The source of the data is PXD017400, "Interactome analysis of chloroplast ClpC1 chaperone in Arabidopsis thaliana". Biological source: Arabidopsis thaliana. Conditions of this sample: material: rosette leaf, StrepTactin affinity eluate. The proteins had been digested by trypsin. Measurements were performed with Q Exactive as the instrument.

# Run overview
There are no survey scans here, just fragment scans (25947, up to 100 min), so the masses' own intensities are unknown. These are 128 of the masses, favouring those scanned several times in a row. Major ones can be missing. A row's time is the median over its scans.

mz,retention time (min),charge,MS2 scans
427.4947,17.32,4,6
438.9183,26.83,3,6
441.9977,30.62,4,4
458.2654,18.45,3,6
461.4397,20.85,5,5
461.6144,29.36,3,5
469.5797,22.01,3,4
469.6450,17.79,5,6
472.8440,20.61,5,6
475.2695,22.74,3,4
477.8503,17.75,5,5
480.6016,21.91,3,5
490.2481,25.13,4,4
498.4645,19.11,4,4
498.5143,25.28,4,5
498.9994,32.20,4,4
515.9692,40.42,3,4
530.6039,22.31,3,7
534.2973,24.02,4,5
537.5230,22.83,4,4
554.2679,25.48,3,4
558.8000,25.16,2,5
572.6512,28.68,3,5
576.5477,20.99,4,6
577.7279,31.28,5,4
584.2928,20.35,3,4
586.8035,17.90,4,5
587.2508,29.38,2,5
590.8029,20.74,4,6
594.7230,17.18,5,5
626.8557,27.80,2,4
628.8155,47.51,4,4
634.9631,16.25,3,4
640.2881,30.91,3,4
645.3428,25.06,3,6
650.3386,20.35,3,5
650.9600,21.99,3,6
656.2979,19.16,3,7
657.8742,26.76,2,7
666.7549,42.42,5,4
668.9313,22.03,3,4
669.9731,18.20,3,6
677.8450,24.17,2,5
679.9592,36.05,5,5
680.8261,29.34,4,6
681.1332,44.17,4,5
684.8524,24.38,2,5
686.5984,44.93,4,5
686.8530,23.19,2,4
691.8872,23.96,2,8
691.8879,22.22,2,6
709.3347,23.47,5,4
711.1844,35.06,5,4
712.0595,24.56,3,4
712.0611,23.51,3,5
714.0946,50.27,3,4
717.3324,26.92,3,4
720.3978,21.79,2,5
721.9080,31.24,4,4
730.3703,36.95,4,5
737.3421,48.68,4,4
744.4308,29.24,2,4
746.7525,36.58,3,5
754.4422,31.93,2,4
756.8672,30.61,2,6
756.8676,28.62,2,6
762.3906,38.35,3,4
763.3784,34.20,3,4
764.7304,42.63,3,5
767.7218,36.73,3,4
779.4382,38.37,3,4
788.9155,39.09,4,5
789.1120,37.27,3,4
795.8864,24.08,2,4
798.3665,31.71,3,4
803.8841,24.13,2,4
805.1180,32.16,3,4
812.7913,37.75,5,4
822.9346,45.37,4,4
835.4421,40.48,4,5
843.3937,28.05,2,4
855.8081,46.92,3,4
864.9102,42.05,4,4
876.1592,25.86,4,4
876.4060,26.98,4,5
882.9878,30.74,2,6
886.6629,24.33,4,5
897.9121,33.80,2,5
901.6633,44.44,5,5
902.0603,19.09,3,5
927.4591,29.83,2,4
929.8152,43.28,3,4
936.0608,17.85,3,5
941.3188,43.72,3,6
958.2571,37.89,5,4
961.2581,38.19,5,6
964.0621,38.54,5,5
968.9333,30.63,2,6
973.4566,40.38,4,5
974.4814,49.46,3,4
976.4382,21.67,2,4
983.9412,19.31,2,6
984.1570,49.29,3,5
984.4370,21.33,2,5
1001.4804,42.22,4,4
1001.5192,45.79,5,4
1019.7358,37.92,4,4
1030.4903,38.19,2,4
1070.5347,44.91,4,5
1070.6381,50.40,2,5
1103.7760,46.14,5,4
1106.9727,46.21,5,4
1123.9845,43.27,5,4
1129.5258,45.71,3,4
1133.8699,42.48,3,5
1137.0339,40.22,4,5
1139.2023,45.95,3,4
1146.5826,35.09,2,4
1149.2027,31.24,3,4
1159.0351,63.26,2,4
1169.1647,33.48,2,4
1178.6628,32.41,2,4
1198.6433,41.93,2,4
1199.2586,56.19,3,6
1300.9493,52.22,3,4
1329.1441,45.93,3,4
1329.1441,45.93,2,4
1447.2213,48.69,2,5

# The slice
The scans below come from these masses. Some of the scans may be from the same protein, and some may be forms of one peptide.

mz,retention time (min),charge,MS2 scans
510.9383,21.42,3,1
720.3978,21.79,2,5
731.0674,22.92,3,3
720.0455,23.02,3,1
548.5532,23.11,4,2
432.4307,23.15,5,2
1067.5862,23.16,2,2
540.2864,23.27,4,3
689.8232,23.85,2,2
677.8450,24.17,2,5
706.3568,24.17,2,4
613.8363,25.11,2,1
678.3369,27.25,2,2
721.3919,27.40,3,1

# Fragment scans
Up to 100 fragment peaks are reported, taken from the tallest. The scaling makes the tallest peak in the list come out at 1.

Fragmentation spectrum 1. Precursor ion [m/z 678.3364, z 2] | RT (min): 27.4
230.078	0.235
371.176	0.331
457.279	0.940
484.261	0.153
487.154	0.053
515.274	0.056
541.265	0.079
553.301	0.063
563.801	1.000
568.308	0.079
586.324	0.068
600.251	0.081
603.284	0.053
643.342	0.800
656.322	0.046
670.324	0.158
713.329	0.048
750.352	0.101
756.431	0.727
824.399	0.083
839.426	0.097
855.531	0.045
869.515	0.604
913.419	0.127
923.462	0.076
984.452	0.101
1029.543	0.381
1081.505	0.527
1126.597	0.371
Labelled peaks: y5 = 457.28; y6 = 586.32; y7 = 643.34; y8 = 756.43; y9 = 869.52; y10 = 1029.54; y10++ = 515.27; y11 = 1126.60; y11++ = 563.80; b2 = 230.08; b4 = 487.15; b5 = 600.25; b6 = 713.33; y6-H2O = 568.31; internal PC(cam)L = 371.18; internal PC(cam)LI = 484.26; internal PC(cam)LIGE = 670.32
First choice: N(deam)NPC(cam)LIGEPGVGK
Estimated confidence: 50%
Alternatives: NN(deam)PC(cam)LIGEPGVGK, 45%
From: Chaperone protein ClpC1, chloroplastic (CLPC1, Q9FI56) (or a close relative)

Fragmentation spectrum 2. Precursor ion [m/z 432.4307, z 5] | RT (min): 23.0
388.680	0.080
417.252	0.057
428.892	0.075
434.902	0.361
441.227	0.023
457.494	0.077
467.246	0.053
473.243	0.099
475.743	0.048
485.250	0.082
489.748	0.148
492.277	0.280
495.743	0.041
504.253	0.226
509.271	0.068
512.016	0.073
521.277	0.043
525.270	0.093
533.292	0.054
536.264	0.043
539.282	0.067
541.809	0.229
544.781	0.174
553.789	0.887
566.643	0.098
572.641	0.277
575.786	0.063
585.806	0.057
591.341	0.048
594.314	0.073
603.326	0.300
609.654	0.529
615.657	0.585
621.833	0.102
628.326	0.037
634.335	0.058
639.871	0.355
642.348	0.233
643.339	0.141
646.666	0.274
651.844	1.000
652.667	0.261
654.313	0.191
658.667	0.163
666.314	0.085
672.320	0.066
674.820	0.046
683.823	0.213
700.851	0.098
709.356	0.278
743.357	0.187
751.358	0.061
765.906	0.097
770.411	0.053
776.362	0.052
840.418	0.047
Labelled peaks: no ion series assigned
First choice: unidentified

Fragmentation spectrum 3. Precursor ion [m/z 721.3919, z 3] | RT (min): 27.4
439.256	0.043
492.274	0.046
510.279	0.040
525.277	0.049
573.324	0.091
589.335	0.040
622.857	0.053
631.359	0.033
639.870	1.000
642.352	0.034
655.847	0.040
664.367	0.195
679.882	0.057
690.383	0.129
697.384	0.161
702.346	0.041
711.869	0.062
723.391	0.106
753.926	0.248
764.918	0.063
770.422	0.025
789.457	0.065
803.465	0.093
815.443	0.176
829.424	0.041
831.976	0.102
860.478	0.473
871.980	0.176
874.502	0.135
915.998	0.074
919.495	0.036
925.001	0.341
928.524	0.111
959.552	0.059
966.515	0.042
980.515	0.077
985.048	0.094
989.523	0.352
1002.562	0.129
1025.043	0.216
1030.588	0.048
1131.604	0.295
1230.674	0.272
Labelled peaks: y5 = 642.35; y6 = 770.42; y8++ = 492.27; y11++ = 639.87; y12++ = 697.38; y13++ = 753.93; y14++ = 831.98; y15++ = 860.48; y16++ = 925.00; y17++ = 989.52; y18++ = 1025.04; y8-NH3 = 966.52; y11-NH3++ = 631.36; y16-H2O++ = 916.00; y17-H2O++ = 980.52; internal RQPQ = 510.28
First choice: LAEEGK(fo)LDPVVGRQPQIER
Estimated confidence: 90%
From: Chaperone protein ClpC1, chloroplastic (CLPC1, Q9FI56) (or a close relative)

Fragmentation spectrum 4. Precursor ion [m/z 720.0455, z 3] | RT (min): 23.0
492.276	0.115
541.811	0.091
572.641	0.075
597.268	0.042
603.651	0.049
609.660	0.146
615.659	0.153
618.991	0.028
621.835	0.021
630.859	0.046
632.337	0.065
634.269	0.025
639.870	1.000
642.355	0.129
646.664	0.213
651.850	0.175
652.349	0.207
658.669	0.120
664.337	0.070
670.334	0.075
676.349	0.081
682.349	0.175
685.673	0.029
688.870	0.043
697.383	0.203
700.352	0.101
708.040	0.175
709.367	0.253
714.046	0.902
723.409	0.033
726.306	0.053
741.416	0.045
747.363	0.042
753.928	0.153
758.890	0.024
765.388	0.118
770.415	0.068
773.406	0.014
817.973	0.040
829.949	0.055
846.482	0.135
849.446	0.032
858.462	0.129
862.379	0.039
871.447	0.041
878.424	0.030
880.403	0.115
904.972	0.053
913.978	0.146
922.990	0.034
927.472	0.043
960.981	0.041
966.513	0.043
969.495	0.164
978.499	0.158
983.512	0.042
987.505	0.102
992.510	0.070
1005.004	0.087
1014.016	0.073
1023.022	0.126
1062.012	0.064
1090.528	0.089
Compared with scan 3, this peptide measures about 4.04 Da lighter. The peaks in common include scan 3's y5, y6, y8++, y11++, y12++ and y13++. Moved by the same mass, divided by the ion's charge: that scan's y16++ to 922.99, y17++ to 987.51, y18++ to 1023.02.
Labelled peaks: y5 = 642.36; y6 = 770.42; y8++ = 492.28; y9++ = 541.81; y11++ = 639.87; y12++ = 697.38; y13++ = 753.93; y14++ = 817.97; y15++ = 846.48; y16++ = 922.99; y16+++ = 615.66; y17++ = 987.51; y17+++ = 658.67; y18++ = 1023.02; y18+++ = 682.35; b8 = 880.40; b14++ = 758.89; b16++ = 871.45; b18++ = 992.51; y8-NH3 = 966.51; y11-H2O++ = 630.86; y12-NH3++ = 688.87; y16-H2O++ = 913.98; y17-H2O++ = 978.50; y18-H2O++ = 1014.02; b7-H2O = 747.36; b18-H2O++ = 983.51; prec-H2O+++ = 714.05
First choice: LAEEGKLDPVVGRQPQIER, carrying an aluminium ion in place of three protons (+23.958 Da) at an undetermined site
Estimated confidence: 90%
From: Chaperone protein ClpC1, chloroplastic (CLPC1, Q9FI56) (or a close relative)

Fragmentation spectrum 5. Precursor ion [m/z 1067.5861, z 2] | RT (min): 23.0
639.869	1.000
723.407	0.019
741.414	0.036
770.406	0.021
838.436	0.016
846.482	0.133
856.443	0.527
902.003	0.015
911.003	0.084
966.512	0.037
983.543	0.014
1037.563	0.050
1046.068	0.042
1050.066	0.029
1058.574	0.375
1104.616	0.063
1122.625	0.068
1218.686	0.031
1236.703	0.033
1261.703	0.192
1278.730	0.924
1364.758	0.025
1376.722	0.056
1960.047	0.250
Against scan 4, this peptide measures about 23.96 Da lighter. The peaks in common include that scan's y11++ and y15++. Shifted by that mass, divided by the ion's charge: scan 4's b8 to 856.44, y16++ to 911.00.
Labelled peaks: y8 = 983.54; y11 = 1278.73; y11++ = 639.87; y15++ = 846.48; y16++ = 911.00; b7 = 741.41; b8 = 856.44; b13 = 1364.76; b18 = 1960.05; y8-NH3 = 966.51; y11-NH3 = 1261.70; y12-NH3 = 1376.72; y16-H2O++ = 902.00; b7-H2O = 723.41; b8-H2O = 838.44; prec-H2O++ = 1058.57
First choice: LAEEGKLDPVVGRQPQIER
Estimated confidence: 90%
From: Chaperone protein ClpC1, chloroplastic (CLPC1, Q9FI56) (or a close relative)

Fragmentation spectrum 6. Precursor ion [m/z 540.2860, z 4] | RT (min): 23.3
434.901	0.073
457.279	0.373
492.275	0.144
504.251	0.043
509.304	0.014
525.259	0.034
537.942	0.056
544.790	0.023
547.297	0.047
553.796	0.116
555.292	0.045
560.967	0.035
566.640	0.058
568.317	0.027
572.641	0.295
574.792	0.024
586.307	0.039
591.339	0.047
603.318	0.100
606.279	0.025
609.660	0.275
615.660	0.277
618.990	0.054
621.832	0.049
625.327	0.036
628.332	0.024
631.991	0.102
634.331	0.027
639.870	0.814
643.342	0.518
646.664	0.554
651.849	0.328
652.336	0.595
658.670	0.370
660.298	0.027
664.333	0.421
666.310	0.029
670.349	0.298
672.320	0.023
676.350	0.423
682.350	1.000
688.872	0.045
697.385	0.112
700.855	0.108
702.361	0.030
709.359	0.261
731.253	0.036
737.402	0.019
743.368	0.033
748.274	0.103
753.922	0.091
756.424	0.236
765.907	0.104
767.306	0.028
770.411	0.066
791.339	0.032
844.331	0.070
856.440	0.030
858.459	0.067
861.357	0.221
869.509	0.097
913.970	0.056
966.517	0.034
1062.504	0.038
The same neutral mass as scan 4, in a different charge state and at about the same time. A modification may sit on another residue here, which would move the fragments between the two sites. Shared peaks include that scan's y16+++, y17+++ and y18+++.
Labelled peaks: y5 = 666.31; y8++ = 504.25; y10++ = 603.32; y11++ = 651.85; y11+++ = 434.90; y12++ = 709.36; y13++ = 765.91; y15++ = 858.46; y15+++ = 572.64; y16+++ = 615.66; y17+++ = 658.67; y18+++ = 682.35; b6 = 628.33; b8 = 856.44; y11-NH3++ = 643.34; y12-NH3++ = 700.86; y16-H2O++ = 913.97
First choice: LAEEGKLDPVVGRQPQIER, carrying an aluminium ion in place of three protons (+23.958 Da) at an undetermined site
Estimated confidence: 90%
From: Chaperone protein ClpC1, chloroplastic (CLPC1, Q9FI56) (or a close relative)

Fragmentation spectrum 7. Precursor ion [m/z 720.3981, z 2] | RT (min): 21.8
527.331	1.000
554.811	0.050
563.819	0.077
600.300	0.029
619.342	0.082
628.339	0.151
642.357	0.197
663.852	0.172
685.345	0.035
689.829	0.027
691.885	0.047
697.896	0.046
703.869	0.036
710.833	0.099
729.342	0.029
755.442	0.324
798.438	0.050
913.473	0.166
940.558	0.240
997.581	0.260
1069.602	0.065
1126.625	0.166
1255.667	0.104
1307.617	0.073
Compared with scan 4, this peptide measures about 718.33 Da lighter. Shifted by that mass, divided by the ion's charge: scan 4's y16++ to 563.82 (y10++ here), y17++ to 628.34 (y11++ here), y18++ to 663.85 (y12++ here).
Labelled peaks: y5 = 527.33; y6 = 642.36; y7 = 755.44; y8 = 940.56; y9 = 997.58; y10 = 1126.63; y10++ = 563.82; y11 = 1255.67; y11++ = 628.34; y12++ = 663.85; b6 = 685.35; b7 = 798.44; b8 = 913.47; y10-H2O++ = 554.81
First choice: LAEEGK(cam)LDPVVGR
Estimated confidence: 70%
From: Chaperone protein ClpC1, chloroplastic (CLPC1, Q9FI56) (or a close relative), if the peptide is right

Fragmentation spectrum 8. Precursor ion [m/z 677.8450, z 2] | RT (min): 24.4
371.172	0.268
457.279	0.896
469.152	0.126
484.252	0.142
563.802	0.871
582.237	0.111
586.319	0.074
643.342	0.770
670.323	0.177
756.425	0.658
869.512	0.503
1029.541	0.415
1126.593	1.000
Labelled peaks: y5 = 457.28; y6 = 586.32; y7 = 643.34; y8 = 756.43; y9 = 869.51; y10 = 1029.54; y11 = 1126.59; y11++ = 563.80; b4-NH3 = 469.15; b5-NH3 = 582.24; internal PC(cam)L = 371.17; internal PC(cam)LIGE = 670.32
First choice: NNPC(cam)LIGEPGVGK
Estimated confidence: 99%
From: Chaperone protein ClpC1, chloroplastic (CLPC1, Q9FI56) (or a close relative)

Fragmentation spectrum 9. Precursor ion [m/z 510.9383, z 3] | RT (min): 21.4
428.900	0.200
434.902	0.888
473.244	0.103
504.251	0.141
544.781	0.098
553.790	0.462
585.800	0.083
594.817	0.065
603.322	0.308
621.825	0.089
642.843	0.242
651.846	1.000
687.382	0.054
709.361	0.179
Labelled peaks: y8++ = 504.25; y9++ = 553.79; y10++ = 603.32; y11++ = 651.85; y11+++ = 434.90; y12++ = 709.36; y12+++ = 473.24; y9-H2O++ = 544.78; y11-H2O++ = 642.84
First choice: LDPVVGRQPQIER + an aluminium ion in place of three protons (+23.958 Da) (site open)
Estimated confidence: 40%
From: Chaperone protein ClpC1, chloroplastic (CLPC1, Q9FI56) (or a close relative), if the peptide is right

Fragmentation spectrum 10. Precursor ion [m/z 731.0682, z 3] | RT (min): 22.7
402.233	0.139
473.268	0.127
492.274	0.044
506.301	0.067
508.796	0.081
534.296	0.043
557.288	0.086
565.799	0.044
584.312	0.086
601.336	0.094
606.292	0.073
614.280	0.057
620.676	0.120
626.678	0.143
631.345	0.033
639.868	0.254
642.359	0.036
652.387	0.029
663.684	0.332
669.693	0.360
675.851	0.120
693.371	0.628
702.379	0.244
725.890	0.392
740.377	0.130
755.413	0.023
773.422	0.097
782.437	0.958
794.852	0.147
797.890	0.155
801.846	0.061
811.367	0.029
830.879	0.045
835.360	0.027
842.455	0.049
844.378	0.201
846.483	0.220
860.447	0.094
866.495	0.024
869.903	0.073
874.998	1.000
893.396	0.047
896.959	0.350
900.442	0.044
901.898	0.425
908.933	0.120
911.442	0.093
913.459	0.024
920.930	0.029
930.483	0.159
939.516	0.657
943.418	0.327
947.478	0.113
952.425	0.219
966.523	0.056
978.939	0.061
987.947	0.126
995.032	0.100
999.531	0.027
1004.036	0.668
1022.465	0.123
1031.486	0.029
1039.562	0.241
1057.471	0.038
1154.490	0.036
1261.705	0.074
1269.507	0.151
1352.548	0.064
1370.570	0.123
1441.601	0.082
Compared with scan 5, the neutral mass is about 57.03 Da heavier. The peaks in common include that scan's y11++. Shifted by that mass, divided by the ion's charge: scan 5's b8 to 913.46, y15++ to 875.00, y16++ to 939.52.
Labelled peaks: y5 = 642.36; y8++ = 492.27; y11++ = 639.87; y12++ = 725.89; y13++ = 782.44; y14++ = 846.48; y15++ = 875.00; y16++ = 939.52; y16+++ = 626.68; y17++ = 1004.04; y17+++ = 669.69; y18++ = 1039.56; y18+++ = 693.37; b8 = 913.46; y8-NH3 = 966.52; y11-NH3 = 1261.71; y13-H2O++ = 773.42; y17-H2O++ = 995.03
First choice: LAEEGKLD(cam)PVVGRQPQIER
Estimated confidence: 90%
From: Chaperone protein ClpC1, chloroplastic (CLPC1, Q9FI56) (or a close relative)

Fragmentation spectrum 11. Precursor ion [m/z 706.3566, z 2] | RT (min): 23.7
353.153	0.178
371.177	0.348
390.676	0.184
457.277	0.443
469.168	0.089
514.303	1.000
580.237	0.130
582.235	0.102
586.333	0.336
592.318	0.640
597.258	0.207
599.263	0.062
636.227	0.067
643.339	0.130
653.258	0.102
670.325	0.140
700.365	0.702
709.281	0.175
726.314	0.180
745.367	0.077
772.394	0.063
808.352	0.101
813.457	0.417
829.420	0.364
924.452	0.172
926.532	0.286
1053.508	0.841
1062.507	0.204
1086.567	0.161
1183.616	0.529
Against scan 8, the neutral mass is about 57.02 Da heavier. The peaks in common include scan 8's y5. Moved by the same mass: that scan's y6 to 643.34, y7 to 700.37, y8 to 813.46, y9 to 926.53, y10 to 1086.57.
Labelled peaks: y5 = 457.28; y6 = 643.34; y7 = 700.37; y8 = 813.46; y9 = 926.53; y10 = 1086.57; y11 = 1183.62; y11++ = 592.32; b5 = 599.26; b5-NH3 = 582.24; internal PC(cam)L = 371.18
First choice: NNPC(cam)LIGE(cam)PGVGK
Estimated confidence: 60%
Alternatives: NNPC(cam)LIGEPGVGK(cam), 10%
From: Chaperone protein ClpC1, chloroplastic (CLPC1, Q9FI56) (or a close relative), if the peptide is right

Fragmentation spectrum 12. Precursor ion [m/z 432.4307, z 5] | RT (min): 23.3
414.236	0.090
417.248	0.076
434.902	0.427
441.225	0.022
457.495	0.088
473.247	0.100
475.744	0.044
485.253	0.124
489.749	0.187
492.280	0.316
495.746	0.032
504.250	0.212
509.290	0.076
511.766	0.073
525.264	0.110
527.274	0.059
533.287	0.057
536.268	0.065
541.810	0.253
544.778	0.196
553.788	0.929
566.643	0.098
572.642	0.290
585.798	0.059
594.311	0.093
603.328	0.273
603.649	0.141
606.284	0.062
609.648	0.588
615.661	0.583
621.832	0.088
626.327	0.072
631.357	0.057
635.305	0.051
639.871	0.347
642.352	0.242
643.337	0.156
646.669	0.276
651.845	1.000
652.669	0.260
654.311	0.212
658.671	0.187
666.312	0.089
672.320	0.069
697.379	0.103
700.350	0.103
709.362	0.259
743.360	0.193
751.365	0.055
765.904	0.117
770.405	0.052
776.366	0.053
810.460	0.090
Same neutral mass and time as scan 6, whose y10++, y11++, y11+++, y12++, y13++, y15+++, y16+++ and y17+++ are here too. So this is probably the same peptide, though this scan can't settle it alone.
Labelled peaks: no ion series assigned
First choice: unassigned

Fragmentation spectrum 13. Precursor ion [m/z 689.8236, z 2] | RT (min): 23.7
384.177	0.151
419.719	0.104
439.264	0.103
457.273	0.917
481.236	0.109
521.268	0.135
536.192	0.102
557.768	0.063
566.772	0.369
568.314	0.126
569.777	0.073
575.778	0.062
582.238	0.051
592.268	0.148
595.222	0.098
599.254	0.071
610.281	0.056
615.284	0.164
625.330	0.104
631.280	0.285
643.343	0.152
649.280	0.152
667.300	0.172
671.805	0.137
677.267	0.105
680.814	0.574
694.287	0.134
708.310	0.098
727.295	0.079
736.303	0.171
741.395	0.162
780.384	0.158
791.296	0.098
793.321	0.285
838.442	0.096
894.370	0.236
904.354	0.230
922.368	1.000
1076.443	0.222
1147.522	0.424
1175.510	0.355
Against scan 8, the neutral mass is about 23.96 Da heavier. Shared peaks include scan 8's y5. Shifted by that mass, divided by the ion's charge: scan 8's y6 to 610.28, y7 to 667.30, y8 to 780.38, y11++ to 575.78.
Labelled peaks: y5 = 457.27; y6 = 610.28; y7 = 667.30; y8 = 780.38; y11++ = 575.78; b8 = 922.37; b10 = 1076.44; b11 = 1175.51; y6-H2O = 592.27; y11-H2O++ = 566.77; b5-NH3 = 582.24; b8-H2O = 904.35; a8 = 894.37; a11 = 1147.52; prec-H2O++ = 680.81; internal PC(cam)LIGE(al) = 694.29
First choice: NNPC(cam)LIGEPGVGK with an aluminium ion in place of three protons (+23.958 Da) (unlocalised)
Estimated confidence: 90%
From: Chaperone protein ClpC1, chloroplastic (CLPC1, Q9FI56) (or a close relative)

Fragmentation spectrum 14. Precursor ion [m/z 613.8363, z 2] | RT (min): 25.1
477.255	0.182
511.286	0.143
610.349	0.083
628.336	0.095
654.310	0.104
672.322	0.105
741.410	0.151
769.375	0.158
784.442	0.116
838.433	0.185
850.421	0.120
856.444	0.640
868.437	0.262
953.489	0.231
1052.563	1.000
Compared with scan 5, the neutral mass is about 907.50 Da lighter. Recurring here: that scan's b7 and b8. Moved by the same mass: scan 5's b18 to 1052.56 (b10 here).
Labelled peaks: y8 = 784.44; b6 = 628.34; b7 = 741.41; b8 = 856.44; b9 = 953.49; b9++ = 477.26; b10 = 1052.56; b8-H2O = 838.43
First choice: LAEEGKLDPVVG
Estimated confidence: 99%
From: Chaperone protein ClpC1, chloroplastic (CLPC1, Q9FI56) (or a close relative)

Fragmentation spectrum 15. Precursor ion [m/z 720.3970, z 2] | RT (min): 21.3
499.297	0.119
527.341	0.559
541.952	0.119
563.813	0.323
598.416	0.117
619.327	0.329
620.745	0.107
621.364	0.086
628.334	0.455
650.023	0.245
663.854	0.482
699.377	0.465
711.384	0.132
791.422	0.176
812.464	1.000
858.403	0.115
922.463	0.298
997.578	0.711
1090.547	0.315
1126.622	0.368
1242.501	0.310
Labelled peaks: y6 = 699.38; y7 = 812.46; y9 = 997.58; y9++ = 499.30; y10 = 1126.62; y10++ = 563.81; y12++ = 663.85; b6 = 628.33; y11-H2O++ = 619.33; prec-H2O++ = 711.38
First choice: LAEEGKLD(cam)PVVGR
Estimated confidence: 35%
From: Chaperone protein ClpC1, chloroplastic (CLPC1, Q9FI56) (or a close relative), if the peptide is right

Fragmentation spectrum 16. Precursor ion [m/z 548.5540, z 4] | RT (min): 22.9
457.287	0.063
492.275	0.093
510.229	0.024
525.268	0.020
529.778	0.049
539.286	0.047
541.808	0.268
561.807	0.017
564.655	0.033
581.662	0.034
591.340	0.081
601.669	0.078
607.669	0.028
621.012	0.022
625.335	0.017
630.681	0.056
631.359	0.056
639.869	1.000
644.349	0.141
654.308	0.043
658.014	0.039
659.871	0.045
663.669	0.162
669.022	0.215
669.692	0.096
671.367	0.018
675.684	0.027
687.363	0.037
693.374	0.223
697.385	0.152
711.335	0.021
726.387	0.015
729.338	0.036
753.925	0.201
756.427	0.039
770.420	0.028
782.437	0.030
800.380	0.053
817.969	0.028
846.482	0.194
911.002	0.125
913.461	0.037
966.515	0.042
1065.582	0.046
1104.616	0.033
Labelled peaks: y6 = 770.42; y8++ = 492.28; y9++ = 541.81; y10++ = 591.34; y11++ = 639.87; y12++ = 697.39; y13++ = 753.93; y14++ = 817.97; y15++ = 846.48; y15+++ = 564.66; y16++ = 911.00; y16+++ = 607.67; b8 = 913.46; y5-NH3 = 625.34; y8-NH3 = 966.52; y9-NH3 = 1065.58; y11-NH3++ = 631.36
First choice: (cam)-LAEEGKLDPVVGRQPQIER
Estimated confidence: 40%
Alternatives: LAE(cam)EGKLDPVVGRQPQIER, 30%
From: Chaperone protein ClpC1, chloroplastic (CLPC1, Q9FI56) (or a close relative), if the peptide is right

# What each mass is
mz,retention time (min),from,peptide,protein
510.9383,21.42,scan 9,LDPVVGRQPQIER + an aluminium ion in place of three protons (+23.958 Da) (site open) (only a guess),"CLPC1 (or a close relative), if the peptide is right"
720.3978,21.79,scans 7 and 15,LAEEGK(cam)LDPVVGR (uncertain),"CLPC1 (or a close relative), if the peptide is right"
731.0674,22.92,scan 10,LAEEGKLD(cam)PVVGRQPQIER,CLPC1 (or a close relative)
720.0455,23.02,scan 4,LAEEGKLDPVVGRQPQIER with an aluminium ion in place of three protons (+23.958 Da); the site is not settled,CLPC1 (or a close relative)
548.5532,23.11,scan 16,(cam)-LAEEGKLDPVVGRQPQIER (only a guess),"CLPC1 (or a close relative), if the peptide is right"
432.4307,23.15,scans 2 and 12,unknown,-
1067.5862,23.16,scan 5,LAEEGKLDPVVGRQPQIER,CLPC1 (or a close relative)
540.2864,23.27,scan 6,"LAEEGKLDPVVGRQPQIER and an aluminium ion in place of three protons (+23.958 Da), position not fixed by the fragments",CLPC1 (or a close relative)
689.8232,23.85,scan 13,NNPC(cam)LIGEPGVGK with an aluminium ion in place of three protons (+23.958 Da); the site is not settled,CLPC1 (or a close relative)
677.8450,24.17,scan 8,NNPC(cam)LIGEPGVGK,CLPC1 (or a close relative)
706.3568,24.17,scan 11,NNPC(cam)LIGE(cam)PGVGK (uncertain),"CLPC1 (or a close relative), if the peptide is right"
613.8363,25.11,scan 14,LAEEGKLDPVVG,CLPC1 (or a close relative)
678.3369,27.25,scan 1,N(deam)NPC(cam)LIGEPGVGK (site uncertain),CLPC1 (or a close relative)
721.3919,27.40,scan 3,LAEEGK(fo)LDPVVGRQPQIER,CLPC1 (or a close relative)

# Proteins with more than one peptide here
- Scans 1, 3, 4, 5, 6, 8, 10, 13 and 14: 3 peptides of Chaperone protein ClpC1, chloroplastic (CLPC1, Q9FI56). These scans cover residues 267-285 and 296-308 of its 929 residues. Each could also come from a close relative. Scans 7, 9, 11, 15 and 16 may belong here too.